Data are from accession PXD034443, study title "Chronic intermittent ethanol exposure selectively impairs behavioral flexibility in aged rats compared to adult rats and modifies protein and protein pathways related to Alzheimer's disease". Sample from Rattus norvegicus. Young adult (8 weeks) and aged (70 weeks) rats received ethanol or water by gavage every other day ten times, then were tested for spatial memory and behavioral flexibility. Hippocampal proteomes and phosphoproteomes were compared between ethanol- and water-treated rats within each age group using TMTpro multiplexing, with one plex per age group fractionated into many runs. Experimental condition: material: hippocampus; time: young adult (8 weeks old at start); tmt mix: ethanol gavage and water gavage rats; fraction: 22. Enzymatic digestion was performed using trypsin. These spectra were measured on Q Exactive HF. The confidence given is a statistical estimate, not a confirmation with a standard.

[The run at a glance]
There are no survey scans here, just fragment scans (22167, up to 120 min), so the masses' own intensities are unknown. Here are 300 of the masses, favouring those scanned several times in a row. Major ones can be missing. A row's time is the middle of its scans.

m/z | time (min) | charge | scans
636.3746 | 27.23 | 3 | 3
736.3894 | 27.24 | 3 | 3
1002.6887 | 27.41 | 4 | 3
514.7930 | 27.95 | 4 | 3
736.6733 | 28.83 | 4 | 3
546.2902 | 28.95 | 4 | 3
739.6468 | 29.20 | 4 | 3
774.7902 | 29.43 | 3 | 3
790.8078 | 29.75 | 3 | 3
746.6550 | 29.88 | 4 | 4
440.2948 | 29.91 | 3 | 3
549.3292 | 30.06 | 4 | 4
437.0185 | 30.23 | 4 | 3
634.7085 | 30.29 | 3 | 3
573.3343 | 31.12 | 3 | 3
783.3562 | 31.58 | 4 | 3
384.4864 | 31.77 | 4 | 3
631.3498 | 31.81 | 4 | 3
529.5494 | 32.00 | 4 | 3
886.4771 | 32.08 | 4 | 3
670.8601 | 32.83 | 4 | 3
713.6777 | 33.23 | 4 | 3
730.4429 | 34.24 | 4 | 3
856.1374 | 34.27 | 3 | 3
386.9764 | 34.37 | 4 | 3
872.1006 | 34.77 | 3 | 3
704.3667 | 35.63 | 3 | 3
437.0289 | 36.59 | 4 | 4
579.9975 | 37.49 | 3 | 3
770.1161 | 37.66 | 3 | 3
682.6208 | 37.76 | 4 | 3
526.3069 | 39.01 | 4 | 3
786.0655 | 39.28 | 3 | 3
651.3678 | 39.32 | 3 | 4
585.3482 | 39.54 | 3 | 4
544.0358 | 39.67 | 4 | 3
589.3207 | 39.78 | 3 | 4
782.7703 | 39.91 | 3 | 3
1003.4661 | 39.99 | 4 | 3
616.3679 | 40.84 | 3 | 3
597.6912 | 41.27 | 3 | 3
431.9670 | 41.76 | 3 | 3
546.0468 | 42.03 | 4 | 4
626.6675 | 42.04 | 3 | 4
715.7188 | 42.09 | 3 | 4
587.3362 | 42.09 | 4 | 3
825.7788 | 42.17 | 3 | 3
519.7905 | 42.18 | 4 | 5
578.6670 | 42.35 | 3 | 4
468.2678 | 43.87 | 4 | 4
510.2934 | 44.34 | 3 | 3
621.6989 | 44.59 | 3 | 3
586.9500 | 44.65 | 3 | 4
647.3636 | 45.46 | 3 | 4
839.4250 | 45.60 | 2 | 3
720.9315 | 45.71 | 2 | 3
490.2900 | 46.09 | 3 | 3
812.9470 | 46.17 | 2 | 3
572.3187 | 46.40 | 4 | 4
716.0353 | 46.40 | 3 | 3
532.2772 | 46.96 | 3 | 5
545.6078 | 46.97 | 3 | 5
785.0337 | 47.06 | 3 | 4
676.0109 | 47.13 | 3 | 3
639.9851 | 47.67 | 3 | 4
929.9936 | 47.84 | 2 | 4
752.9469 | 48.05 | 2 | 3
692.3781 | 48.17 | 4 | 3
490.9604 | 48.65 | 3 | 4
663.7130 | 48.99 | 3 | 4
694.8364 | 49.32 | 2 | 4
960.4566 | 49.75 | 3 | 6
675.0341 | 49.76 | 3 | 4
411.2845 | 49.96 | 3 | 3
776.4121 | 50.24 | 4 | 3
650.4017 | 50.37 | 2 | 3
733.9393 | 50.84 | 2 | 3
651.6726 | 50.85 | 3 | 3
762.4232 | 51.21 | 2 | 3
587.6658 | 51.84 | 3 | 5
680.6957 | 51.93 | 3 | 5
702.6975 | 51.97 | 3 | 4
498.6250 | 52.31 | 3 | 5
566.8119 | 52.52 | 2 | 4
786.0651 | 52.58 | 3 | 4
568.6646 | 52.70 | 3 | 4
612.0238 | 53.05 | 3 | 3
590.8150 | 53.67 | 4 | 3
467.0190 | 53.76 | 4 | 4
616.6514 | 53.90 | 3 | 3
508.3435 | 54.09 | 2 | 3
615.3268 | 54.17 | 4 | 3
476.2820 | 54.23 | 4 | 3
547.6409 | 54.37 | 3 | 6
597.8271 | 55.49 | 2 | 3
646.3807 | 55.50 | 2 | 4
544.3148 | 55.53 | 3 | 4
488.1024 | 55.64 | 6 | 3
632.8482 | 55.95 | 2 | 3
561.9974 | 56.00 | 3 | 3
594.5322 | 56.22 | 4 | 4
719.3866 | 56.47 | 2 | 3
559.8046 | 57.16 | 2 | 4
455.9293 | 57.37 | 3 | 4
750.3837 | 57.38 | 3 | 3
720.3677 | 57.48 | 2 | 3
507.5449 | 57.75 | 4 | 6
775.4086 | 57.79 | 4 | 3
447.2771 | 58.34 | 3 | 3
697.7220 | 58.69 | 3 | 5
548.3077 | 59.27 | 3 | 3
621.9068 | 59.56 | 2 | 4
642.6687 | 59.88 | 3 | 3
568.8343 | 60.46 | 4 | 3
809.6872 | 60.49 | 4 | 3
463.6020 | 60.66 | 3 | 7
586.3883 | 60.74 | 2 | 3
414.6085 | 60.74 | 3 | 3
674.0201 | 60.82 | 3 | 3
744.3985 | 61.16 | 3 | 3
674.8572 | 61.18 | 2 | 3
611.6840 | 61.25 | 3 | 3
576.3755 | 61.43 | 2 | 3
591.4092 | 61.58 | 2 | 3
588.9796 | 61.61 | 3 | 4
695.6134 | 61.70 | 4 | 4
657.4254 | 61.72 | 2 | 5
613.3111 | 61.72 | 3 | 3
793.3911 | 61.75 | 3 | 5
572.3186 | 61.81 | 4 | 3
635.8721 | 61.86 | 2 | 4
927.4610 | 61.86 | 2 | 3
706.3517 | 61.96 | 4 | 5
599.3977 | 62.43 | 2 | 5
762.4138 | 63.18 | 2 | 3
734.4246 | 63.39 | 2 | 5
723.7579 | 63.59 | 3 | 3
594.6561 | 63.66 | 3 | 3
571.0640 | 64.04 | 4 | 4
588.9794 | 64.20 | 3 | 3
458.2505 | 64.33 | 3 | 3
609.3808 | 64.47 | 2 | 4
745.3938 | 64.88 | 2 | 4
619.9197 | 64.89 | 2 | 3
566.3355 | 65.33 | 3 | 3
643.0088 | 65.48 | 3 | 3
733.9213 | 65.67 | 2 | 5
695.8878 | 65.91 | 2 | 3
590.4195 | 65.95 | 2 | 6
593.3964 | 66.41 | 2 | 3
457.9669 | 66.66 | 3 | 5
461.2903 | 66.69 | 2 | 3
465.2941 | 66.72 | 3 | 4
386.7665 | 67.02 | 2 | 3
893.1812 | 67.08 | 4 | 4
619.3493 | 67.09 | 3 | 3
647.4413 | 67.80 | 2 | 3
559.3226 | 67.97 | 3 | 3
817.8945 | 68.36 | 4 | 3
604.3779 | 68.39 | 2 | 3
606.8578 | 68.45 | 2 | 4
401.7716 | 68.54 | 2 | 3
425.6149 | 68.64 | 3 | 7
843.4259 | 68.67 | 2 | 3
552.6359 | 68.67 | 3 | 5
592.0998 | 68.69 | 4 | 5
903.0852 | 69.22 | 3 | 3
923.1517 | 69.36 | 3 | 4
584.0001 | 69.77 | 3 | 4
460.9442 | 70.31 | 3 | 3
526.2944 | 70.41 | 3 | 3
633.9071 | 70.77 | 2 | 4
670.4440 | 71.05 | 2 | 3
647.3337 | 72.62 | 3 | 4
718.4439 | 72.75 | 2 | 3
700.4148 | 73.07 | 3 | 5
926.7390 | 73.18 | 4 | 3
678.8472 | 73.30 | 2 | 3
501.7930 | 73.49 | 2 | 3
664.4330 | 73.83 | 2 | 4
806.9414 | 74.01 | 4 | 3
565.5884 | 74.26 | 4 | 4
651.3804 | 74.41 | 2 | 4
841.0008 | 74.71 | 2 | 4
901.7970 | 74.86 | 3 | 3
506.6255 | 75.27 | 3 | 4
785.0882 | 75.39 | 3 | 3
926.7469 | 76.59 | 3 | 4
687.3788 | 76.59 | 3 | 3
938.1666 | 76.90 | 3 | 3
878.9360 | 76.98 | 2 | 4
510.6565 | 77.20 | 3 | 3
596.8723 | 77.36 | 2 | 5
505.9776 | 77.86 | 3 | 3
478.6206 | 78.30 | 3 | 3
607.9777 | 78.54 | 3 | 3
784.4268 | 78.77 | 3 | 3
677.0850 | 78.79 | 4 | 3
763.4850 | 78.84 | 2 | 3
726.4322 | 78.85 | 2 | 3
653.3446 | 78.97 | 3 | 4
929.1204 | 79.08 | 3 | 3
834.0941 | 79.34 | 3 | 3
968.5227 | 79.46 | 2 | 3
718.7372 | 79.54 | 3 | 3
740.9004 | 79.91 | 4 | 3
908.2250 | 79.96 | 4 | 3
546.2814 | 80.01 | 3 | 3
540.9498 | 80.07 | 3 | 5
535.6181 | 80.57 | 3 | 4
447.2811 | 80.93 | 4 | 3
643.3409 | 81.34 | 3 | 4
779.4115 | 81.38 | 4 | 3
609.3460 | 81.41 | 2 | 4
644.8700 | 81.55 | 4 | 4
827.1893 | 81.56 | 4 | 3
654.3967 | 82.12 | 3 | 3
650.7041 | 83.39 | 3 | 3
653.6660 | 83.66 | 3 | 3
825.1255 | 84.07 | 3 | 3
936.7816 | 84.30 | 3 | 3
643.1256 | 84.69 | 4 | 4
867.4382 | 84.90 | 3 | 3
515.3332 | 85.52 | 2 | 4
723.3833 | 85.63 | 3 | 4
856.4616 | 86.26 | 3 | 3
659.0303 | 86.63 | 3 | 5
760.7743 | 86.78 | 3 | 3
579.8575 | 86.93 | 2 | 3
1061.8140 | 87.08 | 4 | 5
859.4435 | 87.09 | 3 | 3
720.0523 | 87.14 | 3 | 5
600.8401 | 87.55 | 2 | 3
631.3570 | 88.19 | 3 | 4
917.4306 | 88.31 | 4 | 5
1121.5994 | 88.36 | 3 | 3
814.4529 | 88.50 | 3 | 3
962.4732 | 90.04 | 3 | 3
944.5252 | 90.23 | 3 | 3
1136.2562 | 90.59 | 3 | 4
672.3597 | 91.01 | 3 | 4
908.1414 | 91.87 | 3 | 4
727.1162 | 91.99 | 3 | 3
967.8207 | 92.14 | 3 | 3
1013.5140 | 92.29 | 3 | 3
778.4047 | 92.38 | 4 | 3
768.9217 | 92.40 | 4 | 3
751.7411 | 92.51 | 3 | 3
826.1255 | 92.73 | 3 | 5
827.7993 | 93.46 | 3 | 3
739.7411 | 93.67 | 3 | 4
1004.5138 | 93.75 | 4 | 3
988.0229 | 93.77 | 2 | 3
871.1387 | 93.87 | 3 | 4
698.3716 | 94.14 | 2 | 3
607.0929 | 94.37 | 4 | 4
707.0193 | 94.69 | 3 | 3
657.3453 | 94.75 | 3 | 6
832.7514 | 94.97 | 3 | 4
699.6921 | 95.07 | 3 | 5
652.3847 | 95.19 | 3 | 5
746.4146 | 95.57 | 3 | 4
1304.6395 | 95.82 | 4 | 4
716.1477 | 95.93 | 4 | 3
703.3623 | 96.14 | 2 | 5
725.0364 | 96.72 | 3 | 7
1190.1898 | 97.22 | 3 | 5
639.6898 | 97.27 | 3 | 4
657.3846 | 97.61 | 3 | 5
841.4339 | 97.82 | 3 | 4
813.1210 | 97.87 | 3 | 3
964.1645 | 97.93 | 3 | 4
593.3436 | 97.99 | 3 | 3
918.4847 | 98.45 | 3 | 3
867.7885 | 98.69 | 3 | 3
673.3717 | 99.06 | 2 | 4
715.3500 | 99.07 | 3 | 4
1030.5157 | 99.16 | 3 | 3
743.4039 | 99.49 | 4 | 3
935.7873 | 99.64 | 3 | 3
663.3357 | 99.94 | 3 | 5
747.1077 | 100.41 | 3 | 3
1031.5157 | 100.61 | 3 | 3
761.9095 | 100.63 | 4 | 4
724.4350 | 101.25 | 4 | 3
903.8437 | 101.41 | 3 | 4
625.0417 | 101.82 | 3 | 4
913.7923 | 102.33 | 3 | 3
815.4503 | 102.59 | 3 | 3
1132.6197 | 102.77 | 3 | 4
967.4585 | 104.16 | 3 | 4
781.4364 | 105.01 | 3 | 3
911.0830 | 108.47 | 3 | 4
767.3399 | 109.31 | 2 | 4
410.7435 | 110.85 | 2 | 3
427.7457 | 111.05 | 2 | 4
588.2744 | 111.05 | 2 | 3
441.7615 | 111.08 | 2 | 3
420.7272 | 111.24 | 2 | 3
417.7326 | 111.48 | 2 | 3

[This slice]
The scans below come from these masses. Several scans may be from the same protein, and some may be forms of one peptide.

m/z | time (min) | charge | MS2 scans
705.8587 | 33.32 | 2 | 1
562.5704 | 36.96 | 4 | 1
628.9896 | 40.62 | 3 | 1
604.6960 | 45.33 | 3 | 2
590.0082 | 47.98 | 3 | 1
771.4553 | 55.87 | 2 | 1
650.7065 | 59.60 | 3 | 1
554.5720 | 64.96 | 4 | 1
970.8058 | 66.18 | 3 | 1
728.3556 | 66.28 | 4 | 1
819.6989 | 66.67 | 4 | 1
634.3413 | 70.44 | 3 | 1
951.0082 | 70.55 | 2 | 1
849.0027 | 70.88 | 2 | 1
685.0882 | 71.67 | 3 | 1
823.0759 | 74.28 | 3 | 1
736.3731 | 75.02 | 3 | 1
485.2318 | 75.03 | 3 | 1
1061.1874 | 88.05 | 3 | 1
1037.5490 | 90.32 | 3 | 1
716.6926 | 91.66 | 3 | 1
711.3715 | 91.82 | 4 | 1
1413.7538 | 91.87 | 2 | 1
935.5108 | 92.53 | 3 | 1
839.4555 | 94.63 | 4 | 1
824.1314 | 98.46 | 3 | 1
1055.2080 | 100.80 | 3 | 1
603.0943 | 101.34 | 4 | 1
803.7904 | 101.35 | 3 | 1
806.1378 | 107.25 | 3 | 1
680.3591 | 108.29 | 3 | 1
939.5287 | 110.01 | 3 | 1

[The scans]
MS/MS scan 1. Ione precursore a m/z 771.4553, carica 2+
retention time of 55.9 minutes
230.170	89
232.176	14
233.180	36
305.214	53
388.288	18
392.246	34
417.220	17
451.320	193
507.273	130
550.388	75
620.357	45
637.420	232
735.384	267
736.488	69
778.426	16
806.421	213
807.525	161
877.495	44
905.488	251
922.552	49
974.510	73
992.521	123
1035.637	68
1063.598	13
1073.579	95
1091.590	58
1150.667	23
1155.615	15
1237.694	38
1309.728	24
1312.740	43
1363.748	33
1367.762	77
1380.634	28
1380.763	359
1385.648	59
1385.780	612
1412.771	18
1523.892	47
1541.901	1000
Peptide matches:
- (tmtpro)-SDLDAVSVK(tmtpro), 99%
From: Microtubule-actin cross-linking factor 1 (Macf1, D3ZHV2)
What each peak is:
1541.901  precursor
735.384  b4
905.488  b6
637.420  y3
806.421  b5
451.320  y1
807.525  y5
507.273  b2
992.521  b7
1073.579  b8-H2O
550.388  y2
974.510  b7-H2O
736.488  y4
1035.637  y7
1091.590  b8
305.214  intact tag
922.552  y6
620.357  b3
877.495  a6
392.246  b1
1150.667  y8
778.426  a5
1063.598  a8

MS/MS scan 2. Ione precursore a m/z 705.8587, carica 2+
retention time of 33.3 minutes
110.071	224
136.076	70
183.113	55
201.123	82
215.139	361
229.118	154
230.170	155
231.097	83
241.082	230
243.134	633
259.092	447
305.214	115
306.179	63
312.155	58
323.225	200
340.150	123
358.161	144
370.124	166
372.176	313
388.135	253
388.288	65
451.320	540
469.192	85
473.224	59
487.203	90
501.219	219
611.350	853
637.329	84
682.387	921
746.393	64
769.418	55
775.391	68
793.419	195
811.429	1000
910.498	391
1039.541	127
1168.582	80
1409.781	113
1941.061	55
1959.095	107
Peptide matches:
- IEEEVEAC(cam)K(tmtpro), 99%
From: Microtubule-actin cross-linking factor 1 (Macf1, D3ZHV2)
What each peak is:
811.429  y4
682.387  y3
611.350  y2
243.134  b2
451.320  y1
259.092  int. EE
910.498  y5
215.139  a2
372.176  b3
388.135  int. EEE
241.082  int. EE-H2O
501.219  b4
793.419  y4-H2O
370.124  int. EEE-H2O
229.118  int. EV
358.161  int. EEV
1039.541  y6
340.150  int. EEV-H2O
305.214  intact tag
487.203  int. EEEV
231.097  int. EE-CO
201.123  int. EV-CO
1168.582  y7
473.224  a4

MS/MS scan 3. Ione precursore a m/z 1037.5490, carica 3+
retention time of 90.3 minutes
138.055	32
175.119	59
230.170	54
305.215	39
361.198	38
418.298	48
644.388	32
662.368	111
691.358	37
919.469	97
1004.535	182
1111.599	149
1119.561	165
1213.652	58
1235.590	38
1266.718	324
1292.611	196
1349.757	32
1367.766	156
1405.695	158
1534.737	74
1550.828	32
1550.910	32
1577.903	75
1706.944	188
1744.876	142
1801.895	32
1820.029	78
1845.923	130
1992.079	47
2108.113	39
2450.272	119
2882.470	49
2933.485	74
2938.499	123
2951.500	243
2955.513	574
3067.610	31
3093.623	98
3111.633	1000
Peptide matches:
- (tmtpro)-LEDK(tmtpro)GDTPLELGDDC(cam)SLALVWR, 99%
From: ubiquitinyl hydrolase 1 (Usp19, A0A0G2JVN4)
What each peak is:
1266.718  b6
1706.944  b10
1004.535  y8
1119.561  y9
1367.766  b7
662.368  b3
1820.029  b11
1577.903  b9
175.119  y1
418.298  b1
1992.079  b13
305.215  intact tag
361.198  y2
644.388  y5
1349.757  b7-H2O

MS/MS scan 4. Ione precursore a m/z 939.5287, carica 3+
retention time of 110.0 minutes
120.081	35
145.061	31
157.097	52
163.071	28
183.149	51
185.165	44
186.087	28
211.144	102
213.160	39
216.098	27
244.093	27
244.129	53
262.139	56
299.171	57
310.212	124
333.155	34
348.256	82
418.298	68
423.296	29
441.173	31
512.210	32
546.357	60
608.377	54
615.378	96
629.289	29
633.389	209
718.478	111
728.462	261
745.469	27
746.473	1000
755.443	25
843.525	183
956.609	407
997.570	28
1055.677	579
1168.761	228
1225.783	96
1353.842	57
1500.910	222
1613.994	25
Peptide matches:
- (tmtpro)-IQSIPLVIGQFLEAVDQNTAIVGS, 99%
From: 26S proteasome regulatory subunit 6B (Psmc4, Q63570)
What each peak is:
746.473  b4
1055.677  b7
956.609  b6
728.462  b4-H2O
1168.761  b8
1500.910  b11
633.389  b3
843.525  b5
310.212  int. PLV
718.478  a4
211.144  int. IP
615.378  b3-H2O
1225.783  b9
418.298  b1
546.357  b2
1353.842  b10
299.171  int. IGQ
262.139  y3
608.377  int. PLVIGQ
244.129  y3-H2O
157.097  int. VG
183.149  int. IP-CO
185.165  int. LV-CO
213.160  int. LV
120.081  imm F
333.155  int. GQF
145.061  y2-H2O
423.296  int. IPLV
163.071  y2
186.087  int. GQ
216.098  int. QS
244.093  int. DQ
1613.994  b12

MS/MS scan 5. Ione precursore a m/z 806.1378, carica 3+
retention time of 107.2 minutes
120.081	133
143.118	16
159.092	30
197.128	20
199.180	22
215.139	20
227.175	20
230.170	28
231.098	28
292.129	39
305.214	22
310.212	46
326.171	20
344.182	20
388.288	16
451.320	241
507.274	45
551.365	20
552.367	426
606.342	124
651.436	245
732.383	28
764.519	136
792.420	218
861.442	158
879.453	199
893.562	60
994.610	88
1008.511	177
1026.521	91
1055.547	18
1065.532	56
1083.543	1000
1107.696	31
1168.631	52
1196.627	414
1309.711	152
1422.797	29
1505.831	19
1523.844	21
Peptide matches:
- (tmtpro)-SDVWSFGILLTELVTK(tmtpro), 99%
From: Tyrosine-protein kinase Fyn (Fyn, Q62844)
What each peak is:
1083.543  b7
552.367  y2
1196.627  b8
651.436  y3
451.320  y1
792.420  b4
879.453  b5
1008.511  b6-H2O
861.442  b5-H2O
1309.711  b9
764.519  y4
120.081  imm F
606.342  b3
1026.521  b6
994.610  y6
893.562  y5
1065.532  b7-H2O
1168.631  a8
507.274  b2
292.129  int. SFG
1107.696  y7
159.092  imm W
1422.797  b10
231.098  int. TE
305.214  intact tag
199.180  int. IL-CO
1523.844  b11
344.182  int. LTE
326.171  int. LTE-H2O
197.128  int. LT-H2O
215.139  int. LT
227.175  int. IL
1505.831  b11-H2O
1055.547  a7

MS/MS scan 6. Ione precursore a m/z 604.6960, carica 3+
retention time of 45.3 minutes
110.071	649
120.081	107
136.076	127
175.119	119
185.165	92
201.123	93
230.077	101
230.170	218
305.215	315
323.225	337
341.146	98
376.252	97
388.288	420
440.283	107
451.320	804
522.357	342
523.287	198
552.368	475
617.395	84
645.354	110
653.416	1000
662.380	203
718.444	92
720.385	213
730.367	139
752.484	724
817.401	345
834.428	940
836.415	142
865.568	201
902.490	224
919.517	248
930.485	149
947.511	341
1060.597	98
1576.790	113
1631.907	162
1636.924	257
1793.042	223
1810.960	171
Peptide matches:
- NDK(tmtpro)GDIIVTTK(tmtpro), 99%
From: Exocyst complex component 2 (Exoc2, O54921)
What each peak is:
653.416  y3
834.428  b5
451.320  y1
752.484  y4
552.368  y2
817.401  b5-NH3
947.511  b6
305.215  intact tag
919.517  a6
720.385  int. DK(tmtpro)GD
662.380  b3
865.568  y5
930.485  b6-NH3
645.354  b3-NH3
230.077  b2
1060.597  b7
201.123  int. VT
718.444  int. K(tmtpro)GDI

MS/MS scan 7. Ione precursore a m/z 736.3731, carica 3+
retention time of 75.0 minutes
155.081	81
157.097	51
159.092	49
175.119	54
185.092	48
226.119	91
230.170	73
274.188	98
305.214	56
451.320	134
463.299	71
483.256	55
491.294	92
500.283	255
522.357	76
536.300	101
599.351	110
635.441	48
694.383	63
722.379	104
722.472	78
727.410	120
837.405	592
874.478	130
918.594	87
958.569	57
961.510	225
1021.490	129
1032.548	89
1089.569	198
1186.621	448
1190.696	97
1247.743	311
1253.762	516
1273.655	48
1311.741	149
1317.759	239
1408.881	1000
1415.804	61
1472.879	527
Peptide matches:
- (tmtpro)-SSGWDPSPGASFQVPEVR, 99%
From: MAP6 domain containing 1 (Map6d1, A0ABK0L8G5)
What each peak is:
837.405  b5
1186.621  y11
500.283  y4
961.510  y8
1089.569  y10
874.478  y7
1021.490  b7
727.410  y6
599.351  y5
722.379  b4
536.300  b3
274.188  y2
226.119  int. PGA
1032.548  y9
155.081  int. PG
694.383  a4
305.214  intact tag
483.256  y4-NH3
175.119  y1
157.097  int. PS-CO
159.092  imm W
185.092  int. PS
1273.655  y12

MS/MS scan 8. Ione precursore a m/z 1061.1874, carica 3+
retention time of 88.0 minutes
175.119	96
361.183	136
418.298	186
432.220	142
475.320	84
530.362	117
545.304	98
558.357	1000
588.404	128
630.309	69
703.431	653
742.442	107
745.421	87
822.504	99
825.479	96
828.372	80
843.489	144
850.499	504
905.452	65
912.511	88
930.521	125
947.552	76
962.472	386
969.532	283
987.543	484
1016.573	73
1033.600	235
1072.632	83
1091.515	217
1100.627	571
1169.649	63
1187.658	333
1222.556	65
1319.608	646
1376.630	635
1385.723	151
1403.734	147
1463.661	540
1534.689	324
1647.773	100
Peptide matches:
- (tmtpro)-GPVPSTSGISSEMLASGPMEGC(cam)SLLAGER, 99%
From: ubiquitinyl hydrolase 1 (Usp19, A0A0G2JVN4)
What each peak is:
558.357  b3
1319.608  y12
1376.630  y13
1100.627  b9
1463.661  y14
987.543  b8
962.472  y9
1187.658  b10
1534.689  y15
969.532  b8-H2O
1091.515  y10
1385.723  b12-H2O
1403.734  b12
843.489  b6
432.220  y4
361.183  y3
930.521  b7
530.362  a3
742.442  b5
1647.773  y16
545.304  y5
175.119  y1
825.479  b6-H2O
912.511  b7-H2O
745.421  y7
1072.632  a9
1222.556  y11
905.452  y8
1169.649  b10-H2O

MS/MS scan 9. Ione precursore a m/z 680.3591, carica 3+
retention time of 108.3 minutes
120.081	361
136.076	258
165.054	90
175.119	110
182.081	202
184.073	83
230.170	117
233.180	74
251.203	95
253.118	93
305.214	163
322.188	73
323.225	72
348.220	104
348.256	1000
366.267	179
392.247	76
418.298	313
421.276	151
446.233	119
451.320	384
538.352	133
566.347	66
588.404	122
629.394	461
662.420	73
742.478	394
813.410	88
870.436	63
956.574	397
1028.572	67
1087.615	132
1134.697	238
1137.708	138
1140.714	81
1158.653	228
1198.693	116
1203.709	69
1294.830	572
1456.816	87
Peptide matches:
- (tmtpro)-LPNLVDMAAQVAAGMAY, 99%
From: Tyrosine-protein kinase Fyn (Fyn, Q62844)
What each peak is:
629.394  b3
956.574  b6
742.478  b4
418.298  b1
136.076  imm Y
1158.653  b8
182.081  y1
305.214  intact tag
1087.615  b7
253.118  y2
1456.816  b11

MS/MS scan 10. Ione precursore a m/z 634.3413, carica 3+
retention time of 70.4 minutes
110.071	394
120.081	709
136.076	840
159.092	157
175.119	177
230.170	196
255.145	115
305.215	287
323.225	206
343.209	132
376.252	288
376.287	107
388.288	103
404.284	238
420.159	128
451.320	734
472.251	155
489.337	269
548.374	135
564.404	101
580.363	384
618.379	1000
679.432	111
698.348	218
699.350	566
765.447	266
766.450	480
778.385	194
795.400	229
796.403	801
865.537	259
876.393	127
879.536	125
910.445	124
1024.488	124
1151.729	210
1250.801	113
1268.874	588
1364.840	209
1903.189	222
Peptide matches:
- (tmtpro)-AIEFLNNPPEEAPR, 99%
From: La-related protein 7 (Larp7, Q5XI01)
What each peak is:
618.379  b3
120.081  imm F
376.252  b1
305.215  intact tag
489.337  b2
765.447  b4
795.400  y7
698.348  y6
175.119  y1
472.251  y4
343.209  y3
255.145  y2-NH3

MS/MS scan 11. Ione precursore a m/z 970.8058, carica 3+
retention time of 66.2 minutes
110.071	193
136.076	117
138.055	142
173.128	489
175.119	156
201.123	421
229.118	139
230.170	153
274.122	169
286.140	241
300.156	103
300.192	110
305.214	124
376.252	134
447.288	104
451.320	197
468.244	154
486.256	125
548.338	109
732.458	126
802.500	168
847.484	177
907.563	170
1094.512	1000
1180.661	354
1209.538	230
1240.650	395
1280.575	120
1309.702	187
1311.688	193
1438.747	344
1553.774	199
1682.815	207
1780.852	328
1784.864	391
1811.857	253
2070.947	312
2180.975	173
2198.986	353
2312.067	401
Peptide matches:
- SIVEGIIEEEEEDEEGSESVNK(tmtpro)R, 99%
From: Protein phosphatase methylesterase 1 (Ppme1, Q4FZT2)
What each peak is:
173.128  a2
201.123  b2
2312.067  y17
1180.661  y8
2198.986  y16
1438.747  y10
1811.857  y13
286.140  int. VEG
1682.815  y12
1553.774  y11
1309.702  y9
2180.975  y16-H2O
907.563  y5
175.119  y1
468.244  b5-H2O
229.118  int. VE
486.256  b5
305.214  intact tag
300.192  b3
300.156  int. EGI

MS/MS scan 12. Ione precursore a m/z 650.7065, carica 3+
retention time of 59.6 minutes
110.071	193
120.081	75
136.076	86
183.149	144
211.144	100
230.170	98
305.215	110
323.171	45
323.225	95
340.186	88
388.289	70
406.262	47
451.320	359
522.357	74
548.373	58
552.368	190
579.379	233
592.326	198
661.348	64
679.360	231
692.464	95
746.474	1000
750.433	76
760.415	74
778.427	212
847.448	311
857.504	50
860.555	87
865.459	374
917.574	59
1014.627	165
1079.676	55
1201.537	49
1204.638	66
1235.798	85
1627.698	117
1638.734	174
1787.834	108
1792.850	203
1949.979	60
Peptide matches:
- (tmtpro)-TADSVSPLEPPTK(tmtpro), 99%
From: Synergin gamma (Synrg, Q9JKC9)
What each peak is:
746.474  y4
865.459  b6
451.320  y1
847.448  b6-H2O
679.360  b4
778.427  b5
592.326  b3
552.368  y2
183.149  int. PL-CO
305.215  intact tag
211.144  int. PL
340.186  int. PLE
750.433  a5
760.415  b5-H2O
1204.638  b9
661.348  b4-H2O
857.504  y5-H2O
406.262  b1

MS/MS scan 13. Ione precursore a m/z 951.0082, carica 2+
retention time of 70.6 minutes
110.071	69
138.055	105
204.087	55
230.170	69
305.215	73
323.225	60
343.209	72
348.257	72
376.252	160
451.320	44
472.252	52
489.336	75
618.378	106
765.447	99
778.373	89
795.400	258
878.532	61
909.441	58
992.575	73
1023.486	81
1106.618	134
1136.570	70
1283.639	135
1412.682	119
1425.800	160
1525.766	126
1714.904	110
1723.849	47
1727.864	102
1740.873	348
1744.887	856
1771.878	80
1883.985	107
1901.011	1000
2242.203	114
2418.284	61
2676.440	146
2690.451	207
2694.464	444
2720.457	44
Same neutral mass as scan 10, at another charge and at about the same time. Recurring here: scan 10's b1, b2, b3, b4, y3, y4 and y7.
Peptide matches:
- (tmtpro)-AIEFLNNPPEEAPR, 99%
From: La-related protein 7 (Larp7, Q5XI01)
What each peak is:
1901.011  precursor
795.400  y7
376.252  b1
1283.639  y11
1106.618  b7
1525.766  y13
1412.682  y12
618.378  b3
765.447  b4
778.373  y7-NH3
1023.486  y9
489.336  b2
992.575  b6
305.215  intact tag
343.209  y3
348.257  a1
1136.570  y10
878.532  b5
909.441  y8
472.252  y4

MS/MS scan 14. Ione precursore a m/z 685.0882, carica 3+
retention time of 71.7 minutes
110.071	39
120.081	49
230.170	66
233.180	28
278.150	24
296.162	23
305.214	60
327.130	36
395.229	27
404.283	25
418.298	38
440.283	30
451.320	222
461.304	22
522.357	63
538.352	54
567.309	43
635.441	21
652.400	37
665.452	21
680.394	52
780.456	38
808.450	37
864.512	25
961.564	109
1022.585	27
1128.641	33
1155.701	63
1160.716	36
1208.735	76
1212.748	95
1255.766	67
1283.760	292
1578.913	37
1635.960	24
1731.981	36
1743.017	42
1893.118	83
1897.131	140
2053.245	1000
Peptide matches: unassigned

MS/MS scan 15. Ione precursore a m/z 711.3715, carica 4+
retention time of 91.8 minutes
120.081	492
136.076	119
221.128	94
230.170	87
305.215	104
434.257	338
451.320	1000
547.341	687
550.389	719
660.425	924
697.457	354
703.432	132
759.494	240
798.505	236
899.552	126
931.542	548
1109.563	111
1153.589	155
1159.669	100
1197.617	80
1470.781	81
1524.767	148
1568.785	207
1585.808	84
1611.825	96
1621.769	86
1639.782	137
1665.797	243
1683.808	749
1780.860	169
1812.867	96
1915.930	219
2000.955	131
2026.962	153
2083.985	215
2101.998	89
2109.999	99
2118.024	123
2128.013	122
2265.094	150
Peptide matches:
- (tmtpro)-EILVGDVGQTVDDPYTTFVK(tmtpro) with a calcium ion in place of two protons (+37.947 Da); the site is not settled, 90%
From: Cofilin-1 (Cfl1, P45592)
What each peak is:
451.320  y1
660.425  b3
1683.808  b13
550.389  y2
547.341  b2
931.542  b6
120.081  imm F
697.457  y3
434.257  b1
1665.797  b13-H2O
759.494  b4
798.505  y4
2083.985  y16
1568.785  b12
1780.860  b14
2026.962  y15
899.552  y5
2128.013  b17-H2O
136.076  imm Y
305.215  intact tag
1159.669  y7
1812.867  y13

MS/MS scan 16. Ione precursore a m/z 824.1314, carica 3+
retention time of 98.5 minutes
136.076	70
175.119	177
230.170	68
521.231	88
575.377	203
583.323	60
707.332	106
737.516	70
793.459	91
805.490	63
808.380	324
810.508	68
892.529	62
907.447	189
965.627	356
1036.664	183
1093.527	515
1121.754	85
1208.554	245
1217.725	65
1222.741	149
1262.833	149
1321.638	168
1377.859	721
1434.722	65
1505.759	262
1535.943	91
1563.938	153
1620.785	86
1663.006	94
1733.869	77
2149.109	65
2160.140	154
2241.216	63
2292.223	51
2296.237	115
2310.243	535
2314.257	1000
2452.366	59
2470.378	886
Peptide matches:
- (tmtpro)-K(tmtpro)IDALLDWVTSVGSSDR, 99%
From: Microtubule-actin cross-linking factor 1 (Macf1, D3ZHV2)
What each peak is:
2470.378  precursor
1377.859  b7
1093.527  y10
965.627  b3
808.380  y8
1505.759  y14
1208.554  y11
575.377  b5++
907.447  y9
1036.664  b4
175.119  y1
1321.638  y12
1563.938  b8
1262.833  b6
707.332  y7
1663.006  b9
1535.943  a8
521.231  y5
1620.785  y15
1733.869  y16
737.516  b1
1434.722  y13

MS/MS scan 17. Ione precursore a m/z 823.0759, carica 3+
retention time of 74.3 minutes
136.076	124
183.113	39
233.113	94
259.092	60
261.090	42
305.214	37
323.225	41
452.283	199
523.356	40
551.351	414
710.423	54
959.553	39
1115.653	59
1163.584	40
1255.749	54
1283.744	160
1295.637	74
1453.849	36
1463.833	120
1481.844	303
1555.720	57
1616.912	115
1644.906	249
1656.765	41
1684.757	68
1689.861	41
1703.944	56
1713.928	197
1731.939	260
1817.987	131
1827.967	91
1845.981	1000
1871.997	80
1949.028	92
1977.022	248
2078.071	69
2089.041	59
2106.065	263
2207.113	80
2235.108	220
Peptide matches:
- (tmtpro)-FVPPVDRPAPTYSNMEEVD, 99%
From: ubiquitinyl hydrolase 1 (Usp19, A0A0G2JVN4)
What each peak is:
1845.981  b14
551.351  b2
1481.844  b11
2106.065  b16
1731.939  b13
1644.906  b12
1977.022  b15
2235.108  b17
452.283  b1
1713.928  b13-H2O
1283.744  b9
1817.987  a14
136.076  imm Y
1463.833  b11-H2O
1616.912  a12
233.113  y2
1949.028  a15
1827.967  b14-H2O
2207.113  a17
2078.071  a16
259.092  int. EE
2089.041  b16-NH3
1115.653  b7
1703.944  a13
1255.749  a9
261.090  int. ME
523.356  a2
959.553  b6
305.214  intact tag
1453.849  a11

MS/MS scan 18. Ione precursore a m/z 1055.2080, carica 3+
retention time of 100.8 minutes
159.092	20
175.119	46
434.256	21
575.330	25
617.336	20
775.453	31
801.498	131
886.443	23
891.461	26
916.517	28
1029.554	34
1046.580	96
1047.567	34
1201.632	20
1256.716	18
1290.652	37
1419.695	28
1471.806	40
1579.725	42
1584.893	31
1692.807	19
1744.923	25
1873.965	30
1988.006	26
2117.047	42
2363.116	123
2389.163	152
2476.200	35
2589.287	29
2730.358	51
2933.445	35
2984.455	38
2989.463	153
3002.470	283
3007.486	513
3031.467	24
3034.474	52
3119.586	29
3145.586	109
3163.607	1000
Peptide matches:
- (tmtpro)-EILDRDPLSQLC(cam)ENEMDLIWTLR, 99%
From: Phosphatidylinositol 4,5-bisphosphate 3-kinase catalytic subunit beta isoform (Pik3cb, A6I2C5)
What each peak is:
3163.607  precursor
2389.163  y19
801.498  y6
2363.116  b17
1046.580  b6
2730.358  y22
175.119  y1
1579.725  y12
2117.047  b15
1471.806  b10
1290.652  y10
2476.200  b18
1047.567  y8
1029.554  b6-NH3
775.453  b4
1584.893  b11
1873.965  b13
2589.287  b19
1419.695  y11
916.517  y7
1988.006  b14
1744.923  b12
575.330  y4
434.256  b1
159.092  imm W
1692.807  y13
1256.716  b8

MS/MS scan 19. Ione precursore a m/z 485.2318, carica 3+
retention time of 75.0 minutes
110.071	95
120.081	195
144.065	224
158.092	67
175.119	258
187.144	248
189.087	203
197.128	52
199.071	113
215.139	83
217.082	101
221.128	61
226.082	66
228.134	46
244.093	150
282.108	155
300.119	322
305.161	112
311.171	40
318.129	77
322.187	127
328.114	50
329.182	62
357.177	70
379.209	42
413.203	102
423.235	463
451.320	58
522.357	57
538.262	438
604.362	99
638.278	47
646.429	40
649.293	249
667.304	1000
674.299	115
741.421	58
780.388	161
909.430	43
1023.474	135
Peptide matches:
- DTTINEIEDTFR, 99%
From: V-type proton ATPase subunit F (Atp6v1f, P50408)
What each peak is:
667.304  y5
423.235  y3
538.262  y4
300.119  b3-H2O
175.119  y1
649.293  y5-H2O
187.144  int. TI-CO
189.087  a2
120.081  imm F
780.388  y6
244.093  int. NE
1023.474  y8
322.187  y2
674.299  b6
199.071  b2-H2O
305.161  y2-NH3
413.203  b4-H2O
217.082  b2
215.139  int. TI
318.129  b3
357.177  int. INE
158.092  y1-NH3
226.082  int. NE-H2O
329.182  int. TIN
197.128  int. TI-H2O
228.134  int. IN
909.430  y7
311.171  int. TIN-H2O

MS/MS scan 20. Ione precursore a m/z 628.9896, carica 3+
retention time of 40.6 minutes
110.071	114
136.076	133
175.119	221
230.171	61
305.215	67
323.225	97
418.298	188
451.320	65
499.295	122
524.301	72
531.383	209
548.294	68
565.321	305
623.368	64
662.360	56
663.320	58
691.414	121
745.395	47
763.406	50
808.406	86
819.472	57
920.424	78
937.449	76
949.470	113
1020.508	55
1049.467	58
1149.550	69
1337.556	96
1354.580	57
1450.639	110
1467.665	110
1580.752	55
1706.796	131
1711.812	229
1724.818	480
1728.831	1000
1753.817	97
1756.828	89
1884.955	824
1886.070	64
Peptide matches:
- (tmtpro)-ILC(cam)QEEQDAYRR, 99%
From: Lys-63-specific deubiquitinase BRCC36 (Brcc3, B2RYM5)
What each peak is:
1884.955  precursor
565.321  y4
175.119  y1
531.383  b2
418.298  b1
136.076  imm Y
691.414  b3
1467.665  y11
1450.639  y11-NH3
1337.556  y10-NH3
808.406  y6
920.424  y7-NH3
937.449  y7
548.294  y4-NH3
305.215  intact tag
1049.467  y8-NH3
663.320  y5-NH3
1354.580  y10
819.472  b4

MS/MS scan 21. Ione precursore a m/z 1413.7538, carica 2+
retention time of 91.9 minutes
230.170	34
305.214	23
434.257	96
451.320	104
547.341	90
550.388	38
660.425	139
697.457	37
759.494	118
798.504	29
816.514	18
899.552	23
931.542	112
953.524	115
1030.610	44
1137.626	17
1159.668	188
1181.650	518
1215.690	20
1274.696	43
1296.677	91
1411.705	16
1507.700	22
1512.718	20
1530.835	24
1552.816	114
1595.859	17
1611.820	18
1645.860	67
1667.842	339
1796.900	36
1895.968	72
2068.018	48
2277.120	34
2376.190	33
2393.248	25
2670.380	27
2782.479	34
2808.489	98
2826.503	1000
Relative to scan 15, this peptide measures about 15.96 Da lighter. Recurring here: scan 15's b4, b6, y1, y2, y3, y4, y5 and y7. Moved by the same mass: that scan's b12 to 1552.816, b13 to 1667.842, y13 to 1796.900, y16 to 2068.018.
Peptide matches:
- (tmtpro)-EILVGDVGQTVDDPYTTFVK(tmtpro) plus a sodium ion in place of a proton (+21.982 Da), site not determined, 90%
From: Cofilin-1 (Cfl1, P45592)
What each peak is:
2826.503  precursor
1667.842  b13
1159.668  y7
660.425  b3
759.494  b4
1552.816  b12
931.542  b6
451.320  y1
434.257  b1
547.341  b2
1895.968  y14
2068.018  y16
1030.610  b7
1274.696  y8
550.388  y2
697.457  y3
1796.900  y13
2277.120  b18
2376.190  b19
798.504  y4
2393.248  y19
305.214  intact tag
899.552  y5
1215.690  b9
1611.820  y11
816.514  b5
1411.705  y9

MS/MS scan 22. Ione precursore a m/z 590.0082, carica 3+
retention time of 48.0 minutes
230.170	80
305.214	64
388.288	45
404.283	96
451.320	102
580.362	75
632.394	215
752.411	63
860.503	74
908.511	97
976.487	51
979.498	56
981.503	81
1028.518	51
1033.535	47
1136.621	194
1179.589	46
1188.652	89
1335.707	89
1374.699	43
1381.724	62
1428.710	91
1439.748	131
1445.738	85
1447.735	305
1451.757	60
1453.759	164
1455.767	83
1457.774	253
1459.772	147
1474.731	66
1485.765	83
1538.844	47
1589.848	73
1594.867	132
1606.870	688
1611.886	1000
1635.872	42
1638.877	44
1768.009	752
Peptide matches:
- (tmtpro)-VIDIDRGDEK(tmtpro), 99%
From: Aquaporin-4 (Aqp4, P47863)
What each peak is:
1768.009  precursor
632.394  b3
1136.621  y7
451.320  y1
908.511  y5
404.283  b1
1188.652  b8
580.362  y2
860.503  b5
305.214  intact tag
752.411  y4

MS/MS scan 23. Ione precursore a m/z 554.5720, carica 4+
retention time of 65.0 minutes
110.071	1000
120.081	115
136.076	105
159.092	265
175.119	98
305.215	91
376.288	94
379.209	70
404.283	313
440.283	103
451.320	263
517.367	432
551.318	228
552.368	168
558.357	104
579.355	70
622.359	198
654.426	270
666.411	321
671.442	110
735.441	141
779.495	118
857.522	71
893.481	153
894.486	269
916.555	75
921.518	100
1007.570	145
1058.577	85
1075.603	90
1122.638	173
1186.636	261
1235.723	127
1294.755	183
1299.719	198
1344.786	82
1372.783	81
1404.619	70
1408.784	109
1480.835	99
Peptide matches:
- (tmtpro)-VM(ox)ALWHQLHINTK(tmtpro), 99%
From: Microtubule-actin cross-linking factor 1 (Macf1, D3ZHV2)
What each peak is:
110.071  imm H
666.411  y3
404.283  b1
159.092  imm W
451.320  y1
1186.636  b7
551.318  b2
622.359  b3
1299.719  b8
1294.755  y8
1122.638  b7-CH4SO
552.368  y2
735.441  b4
1235.723  b8-CH4SO
779.495  y4
671.442  b4-CH4SO
558.357  b3-CH4SO
921.518  b5
1480.835  y9
376.288  a1
305.215  intact tag
1058.577  b6
1372.783  b9-CH4SO
916.555  y5
857.522  b5-CH4SO
379.209  int. HQL
579.355  y7++

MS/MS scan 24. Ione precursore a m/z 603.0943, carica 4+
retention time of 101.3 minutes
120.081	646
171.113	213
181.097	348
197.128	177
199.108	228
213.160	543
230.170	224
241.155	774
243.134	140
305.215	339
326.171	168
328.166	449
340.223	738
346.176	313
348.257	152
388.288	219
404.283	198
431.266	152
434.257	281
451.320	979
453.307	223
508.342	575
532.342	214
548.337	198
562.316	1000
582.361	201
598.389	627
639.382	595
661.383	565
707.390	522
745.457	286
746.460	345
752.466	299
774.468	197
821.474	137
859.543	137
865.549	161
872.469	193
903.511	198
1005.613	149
Peptide matches:
- (tmtpro)-VQELEAELLELQQMK(tmtpro), 99%
From: Similar to paraneoplastic antigen (Predicted) (Cdr2l, A6HKM0)
What each peak is:
451.320  y1
661.383  b3
305.215  intact tag
532.342  b2
582.361  y2
404.283  b1
903.511  b5
774.468  b4

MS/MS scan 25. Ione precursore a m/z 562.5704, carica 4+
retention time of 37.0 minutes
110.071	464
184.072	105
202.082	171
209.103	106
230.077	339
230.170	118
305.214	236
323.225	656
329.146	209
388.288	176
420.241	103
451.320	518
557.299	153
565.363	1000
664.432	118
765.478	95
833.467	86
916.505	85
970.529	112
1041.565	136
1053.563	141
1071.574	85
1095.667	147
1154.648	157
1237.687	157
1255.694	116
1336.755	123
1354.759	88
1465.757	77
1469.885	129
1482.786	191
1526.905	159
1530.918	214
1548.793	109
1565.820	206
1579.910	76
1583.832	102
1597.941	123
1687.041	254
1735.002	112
Peptide matches:
- (tmtpro)-NDVLAHQATVETVNK(tmtpro), 90%
From: Microtubule-actin cross-linking factor 1 (Macf1, D3ZHV2)
What each peak is:
565.363  y2
451.320  y1
110.071  imm H
305.214  intact tag
1565.820  b12-H2O
1482.786  b11
664.432  y3
1583.832  b12
765.478  y4
1465.757  b11-NH3

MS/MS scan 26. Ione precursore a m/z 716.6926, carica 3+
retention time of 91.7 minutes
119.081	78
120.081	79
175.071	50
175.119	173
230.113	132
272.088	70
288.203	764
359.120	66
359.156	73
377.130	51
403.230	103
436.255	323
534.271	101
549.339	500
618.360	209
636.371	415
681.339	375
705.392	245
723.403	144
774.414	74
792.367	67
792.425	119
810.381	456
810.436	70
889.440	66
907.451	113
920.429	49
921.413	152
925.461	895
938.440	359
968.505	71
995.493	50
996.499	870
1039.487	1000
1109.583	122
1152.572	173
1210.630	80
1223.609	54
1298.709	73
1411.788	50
Peptide matches:
- (tmtpro)-MISSSDAITQEFMDLR, 99%
From: Microtubule-actin cross-linking factor 1 (Macf1, D3ZHV2)
What each peak is:
1039.487  y8
925.461  b6
996.499  b7
288.203  y2
549.339  b2
810.381  y6
636.371  b3
681.339  y5
938.440  y7
436.255  b1
705.392  b4-H2O
618.360  b3-H2O
1152.572  y9
175.119  y1
921.413  y7-NH3
723.403  b4
230.113  int. TQ
1109.583  b8
792.425  b5-H2O
907.451  b6-H2O
403.230  y3
534.271  y4
1210.630  b9
120.081  imm F
359.156  int. TQE
968.505  a7
810.436  b5
792.367  y6-H2O
1223.609  y10
377.130  int. SSSD
175.071  int. SS
920.429  y7-H2O

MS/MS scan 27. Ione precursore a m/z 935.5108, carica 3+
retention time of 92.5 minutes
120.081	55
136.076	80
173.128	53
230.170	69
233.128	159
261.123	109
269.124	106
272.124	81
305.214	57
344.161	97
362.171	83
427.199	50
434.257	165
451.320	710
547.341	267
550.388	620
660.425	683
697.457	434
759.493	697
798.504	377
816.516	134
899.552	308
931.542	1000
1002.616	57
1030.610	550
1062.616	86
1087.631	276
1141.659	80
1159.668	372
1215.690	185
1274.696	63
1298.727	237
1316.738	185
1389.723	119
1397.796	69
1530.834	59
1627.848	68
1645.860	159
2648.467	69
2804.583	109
Relative to scan 21, this peptide measures about 21.98 Da lighter. The peaks in common include scan 21's b9, y1, y2, y3, y4, y5, y7 and y8. Shifted by that mass: scan 21's b12 to 1530.834, b13 to 1645.860, y9 to 1389.723.
Peptide matches:
- (tmtpro)-EILVGDVGQTVDDPYTTFVK(tmtpro), 99%
From: Cofilin-1 (Cfl1, P45592)
What each peak is:
931.542  b6
451.320  y1
759.493  b4
660.425  b3
550.388  y2
1030.610  b7
697.457  y3
798.504  y4
1159.668  y7
899.552  y5
1087.631  b8
547.341  b2
1298.727  b10-H2O
1316.738  b10
1215.690  b9
434.257  b1
233.128  int. PY-CO
1645.860  b13
816.516  b5
1389.723  y9
261.123  int. PY
344.161  int. PYT-H2O
1062.616  y6
362.171  int. PYT
272.124  int. VGD
1141.659  y7-H2O
136.076  imm Y
1397.796  b11-H2O
1627.848  b13-H2O
1274.696  y8
1530.834  b12
305.214  intact tag
1002.616  a7
120.081  imm F

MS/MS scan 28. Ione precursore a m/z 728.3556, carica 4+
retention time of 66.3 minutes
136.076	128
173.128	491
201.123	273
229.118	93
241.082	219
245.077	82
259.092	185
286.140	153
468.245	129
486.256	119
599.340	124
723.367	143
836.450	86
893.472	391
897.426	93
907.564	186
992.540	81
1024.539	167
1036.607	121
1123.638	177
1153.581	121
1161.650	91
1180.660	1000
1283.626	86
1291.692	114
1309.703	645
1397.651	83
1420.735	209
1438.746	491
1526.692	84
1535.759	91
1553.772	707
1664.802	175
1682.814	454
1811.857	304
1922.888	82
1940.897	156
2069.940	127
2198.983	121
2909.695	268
The same neutral mass as scan 11, in a different charge state and at about the same time. Recurring here: that scan's y5, y8, y9, y10, y11, y12, y13 and y16.
Peptide matches:
- SIVEGIIEEEEEDEEGSESVNK(tmtpro)R, 99%
From: Protein phosphatase methylesterase 1 (Ppme1, Q4FZT2)
What each peak is:
1180.660  y8
1553.772  y11
1309.703  y9
173.128  a2
1438.746  y10
1682.814  y12
1811.857  y13
201.123  b2
241.082  int. EE-H2O
1420.735  y10-H2O
907.564  y5
259.092  int. EE
1123.638  y7
1664.802  y12-H2O
1940.897  y14
286.140  int. VEG
468.245  b5-H2O
2069.940  y15
599.340  b6
2198.983  y16
1036.607  y6
486.256  b5
1291.692  y9-H2O
229.118  int. VE
897.426  y13-H2O++
1535.759  y11-H2O
245.077  int. ED
1922.888  y14-H2O

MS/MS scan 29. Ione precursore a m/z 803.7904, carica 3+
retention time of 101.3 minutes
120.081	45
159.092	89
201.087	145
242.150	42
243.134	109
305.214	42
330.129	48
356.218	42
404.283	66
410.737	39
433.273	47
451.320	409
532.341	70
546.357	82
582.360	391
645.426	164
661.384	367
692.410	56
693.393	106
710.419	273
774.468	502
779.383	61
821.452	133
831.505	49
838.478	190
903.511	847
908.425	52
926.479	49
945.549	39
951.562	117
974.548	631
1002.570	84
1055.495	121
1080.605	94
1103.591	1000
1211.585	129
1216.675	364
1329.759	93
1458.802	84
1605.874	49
Same neutral mass as scan 24, in a different charge state and at about the same time. Recurring here: scan 24's b1, b2, b3, b4, b5, y1 and y2.
Peptide matches:
- (tmtpro)-VQELEAELLELQQMK(tmtpro), 99%
From: Similar to paraneoplastic antigen (Predicted) (Cdr2l, A6HKM0)
What each peak is:
1103.591  b7
903.511  b5
974.548  b6
774.468  b4
451.320  y1
582.360  y2
661.384  b3
1216.675  b8
710.419  y3
838.478  y4
201.087  int. EA
821.452  y4-NH3
951.562  y5
243.134  int. EL
693.393  y3-NH3
1080.605  y6
1329.759  b9
1458.802  b10
532.341  b2
404.283  b1
692.410  y3-H2O
330.129  int. EAE
356.218  int. ELL
242.150  int. LQ
305.214  intact tag

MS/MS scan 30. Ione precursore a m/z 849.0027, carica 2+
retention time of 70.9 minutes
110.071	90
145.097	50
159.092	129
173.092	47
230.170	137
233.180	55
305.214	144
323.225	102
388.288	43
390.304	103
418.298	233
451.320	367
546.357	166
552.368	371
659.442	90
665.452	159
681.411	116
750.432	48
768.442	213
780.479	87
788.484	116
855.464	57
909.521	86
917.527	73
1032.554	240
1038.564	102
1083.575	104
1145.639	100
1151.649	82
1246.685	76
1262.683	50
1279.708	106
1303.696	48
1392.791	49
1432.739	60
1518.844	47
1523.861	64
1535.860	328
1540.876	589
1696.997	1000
Peptide matches:
- (tmtpro)-IQLEEDLTK(tmtpro), 99%
From: RCG34143 (Krt222, A6HIX3)
What each peak is:
1696.997  precursor
552.368  y2
451.320  y1
1032.554  b6
418.298  b1
546.357  b2
665.452  y3
305.214  intact tag
788.484  b4
1279.708  y8
390.304  a1
1038.564  y6
1145.639  b7
659.442  b3
780.479  y4
909.521  y5
1151.649  y7
1246.685  b8
917.527  b5
1262.683  y8-NH3

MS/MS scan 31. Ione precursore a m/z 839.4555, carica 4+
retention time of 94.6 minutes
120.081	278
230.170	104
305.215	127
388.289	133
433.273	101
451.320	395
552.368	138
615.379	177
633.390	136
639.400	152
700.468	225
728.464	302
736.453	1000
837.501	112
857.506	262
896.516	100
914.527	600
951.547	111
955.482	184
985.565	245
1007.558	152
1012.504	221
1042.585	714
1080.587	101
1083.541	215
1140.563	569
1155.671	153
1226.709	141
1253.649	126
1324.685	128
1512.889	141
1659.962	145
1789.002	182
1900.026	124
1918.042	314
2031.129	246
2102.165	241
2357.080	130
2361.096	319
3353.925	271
Peptide matches:
- (tmtpro)-QLS(ph)LEGAGLAIEEFK(tmtpro)ENTPSTK(tmtpro), 90%
From: Synergin gamma (Synrg, Q9JKC9)
What each peak is:
736.453  y4
1042.585  b8-H3PO4
914.527  b6-H3PO4
1140.563  b8
451.320  y1
1918.042  y11
728.464  b4-H3PO4
120.081  imm F
857.506  b5-H3PO4
2031.129  y12
985.565  b7-H3PO4
2102.165  y13
1012.504  b6
1083.541  b7
955.482  b5
1789.002  y10
615.379  b3-H3PO4
1155.671  b9-H3PO4
1007.558  y12-NH3++
639.400  y3
1659.962  y9
1226.709  b10-H3PO4
1512.889  y8
552.368  y2
1324.685  b10
305.215  intact tag
1253.649  b9
1900.026  y11-H2O
837.501  y5
951.547  y6
1080.587  y7
433.273  b1

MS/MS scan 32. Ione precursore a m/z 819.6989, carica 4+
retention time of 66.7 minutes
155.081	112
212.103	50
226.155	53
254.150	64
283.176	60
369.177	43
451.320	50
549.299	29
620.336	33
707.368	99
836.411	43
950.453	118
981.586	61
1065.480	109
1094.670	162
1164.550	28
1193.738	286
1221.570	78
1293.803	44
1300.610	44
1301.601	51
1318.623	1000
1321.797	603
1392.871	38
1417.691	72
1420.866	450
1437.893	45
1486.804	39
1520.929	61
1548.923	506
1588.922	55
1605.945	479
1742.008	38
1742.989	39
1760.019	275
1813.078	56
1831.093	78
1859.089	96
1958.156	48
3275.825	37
Peptide matches:
- (tmtpro)-DK(tmtpro)ELVQVQGPGVVPGVDNESASSSIR, 98%
From: Proton-activated chloride channel (Pacc1, Q66H28)
What each peak is:
1318.623  y13
1321.797  b6
1548.923  b8
1605.945  b9
1420.866  b7
1193.738  b5
1760.019  b11
1094.670  b4
950.453  y9
155.081  int. GP
1065.480  y10
707.368  y7
1859.089  b12
1831.093  a12
1221.570  y12
1417.691  y14
254.150  int. PGV
1520.929  a8
981.586  b3
1588.922  b9-NH3
1301.601  y13-NH3
212.103  int. GPG
1958.156  b13
1300.610  y13-H2O
1293.803  a6
836.411  y8
369.177  int. PGVD
1742.989  b11-NH3
1742.008  b11-H2O
1392.871  a7
620.336  y6
549.299  y5
1164.550  y11

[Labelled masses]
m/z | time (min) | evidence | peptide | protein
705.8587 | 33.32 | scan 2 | IEEEVEAC(cam)K(tmtpro) | Macf1
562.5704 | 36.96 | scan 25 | (tmtpro)-NDVLAHQATVETVNK(tmtpro) | Macf1
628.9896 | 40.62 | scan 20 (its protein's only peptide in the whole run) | (tmtpro)-ILC(cam)QEEQDAYRR | Brcc3 (rests on one peptide)
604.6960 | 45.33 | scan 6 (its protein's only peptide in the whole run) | NDK(tmtpro)GDIIVTTK(tmtpro) | Exoc2 (rests on one peptide)
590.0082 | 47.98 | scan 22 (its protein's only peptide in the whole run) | (tmtpro)-VIDIDRGDEK(tmtpro) | Aqp4 (rests on one peptide)
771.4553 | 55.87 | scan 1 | (tmtpro)-SDLDAVSVK(tmtpro) | Macf1
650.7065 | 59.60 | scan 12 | (tmtpro)-TADSVSPLEPPTK(tmtpro) | Synrg
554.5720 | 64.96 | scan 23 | (tmtpro)-VM(ox)ALWHQLHINTK(tmtpro) | Macf1
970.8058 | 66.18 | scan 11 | SIVEGIIEEEEEDEEGSESVNK(tmtpro)R | Ppme1
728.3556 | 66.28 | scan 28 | SIVEGIIEEEEEDEEGSESVNK(tmtpro)R | Ppme1
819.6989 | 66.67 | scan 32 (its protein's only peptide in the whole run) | (tmtpro)-DK(tmtpro)ELVQVQGPGVVPGVDNESASSSIR | Pacc1 (rests on one peptide)
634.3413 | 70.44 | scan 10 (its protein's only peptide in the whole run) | (tmtpro)-AIEFLNNPPEEAPR | Larp7 (rests on one peptide)
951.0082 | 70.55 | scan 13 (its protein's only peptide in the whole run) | (tmtpro)-AIEFLNNPPEEAPR | Larp7 (rests on one peptide)
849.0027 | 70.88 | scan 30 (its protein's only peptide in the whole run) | (tmtpro)-IQLEEDLTK(tmtpro) | Krt222 (rests on one peptide)
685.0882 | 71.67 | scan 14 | unassigned | -
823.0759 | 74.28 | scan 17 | (tmtpro)-FVPPVDRPAPTYSNMEEVD | Usp19
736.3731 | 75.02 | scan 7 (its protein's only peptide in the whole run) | (tmtpro)-SSGWDPSPGASFQVPEVR | Map6d1 (rests on one peptide)
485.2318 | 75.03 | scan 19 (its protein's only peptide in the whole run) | DTTINEIEDTFR | Atp6v1f (rests on one peptide)
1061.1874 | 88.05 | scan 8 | (tmtpro)-GPVPSTSGISSEMLASGPMEGC(cam)SLLAGER | Usp19
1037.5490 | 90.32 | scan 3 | (tmtpro)-LEDK(tmtpro)GDTPLELGDDC(cam)SLALVWR | Usp19
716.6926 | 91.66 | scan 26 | (tmtpro)-MISSSDAITQEFMDLR | Macf1
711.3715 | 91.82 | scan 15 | (tmtpro)-EILVGDVGQTVDDPYTTFVK(tmtpro) and a calcium ion in place of two protons (+37.947 Da), position not fixed by the fragments | Cfl1
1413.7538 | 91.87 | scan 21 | (tmtpro)-EILVGDVGQTVDDPYTTFVK(tmtpro) plus a sodium ion in place of a proton (+21.982 Da), site not determined | Cfl1
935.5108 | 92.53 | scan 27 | (tmtpro)-EILVGDVGQTVDDPYTTFVK(tmtpro) | Cfl1
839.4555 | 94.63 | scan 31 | (tmtpro)-QLS(ph)LEGAGLAIEEFK(tmtpro)ENTPSTK(tmtpro) | Synrg
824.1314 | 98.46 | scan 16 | (tmtpro)-K(tmtpro)IDALLDWVTSVGSSDR | Macf1
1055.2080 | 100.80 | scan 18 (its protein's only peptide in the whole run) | (tmtpro)-EILDRDPLSQLC(cam)ENEMDLIWTLR | Pik3cb (rests on one peptide)
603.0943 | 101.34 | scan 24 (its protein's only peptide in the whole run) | (tmtpro)-VQELEAELLELQQMK(tmtpro) | Cdr2l (rests on one peptide)
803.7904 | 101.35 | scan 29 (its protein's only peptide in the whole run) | (tmtpro)-VQELEAELLELQQMK(tmtpro) | Cdr2l (rests on one peptide)
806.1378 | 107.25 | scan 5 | (tmtpro)-SDVWSFGILLTELVTK(tmtpro) | Fyn
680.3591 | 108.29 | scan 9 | (tmtpro)-LPNLVDMAAQVAAGMAY | Fyn
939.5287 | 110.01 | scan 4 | (tmtpro)-IQSIPLVIGQFLEAVDQNTAIVGS | Psmc4

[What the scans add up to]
- Scans 1, 2, 16, 23, 25 and 26: 6 peptides of Microtubule-actin cross-linking factor 1 (Macf1, D3ZHV2). These scans cover residues 943-955, 1018-1026, 1106-1114, 1374-1389, 1684-1700 and 4313-4327 of its 5430 residues.
- Scans 3, 8 and 17: 3 peptides of ubiquitinyl hydrolase 1 (Usp19, A0A0G2JVN4). These scans cover residues 977-1005, 1044-1065 and 1304-1322 of its 1322 residues.
- Scans 5 and 9: 2 peptides of Tyrosine-protein kinase Fyn (Fyn, Q62844). These scans cover residues 364-380 and 447-462 of its 537 residues.
- Scans 12 and 31: 2 peptides of Synergin gamma (Synrg, Q9JKC9). These scans cover residues 671-683 and 842-863 of its 1329 residues.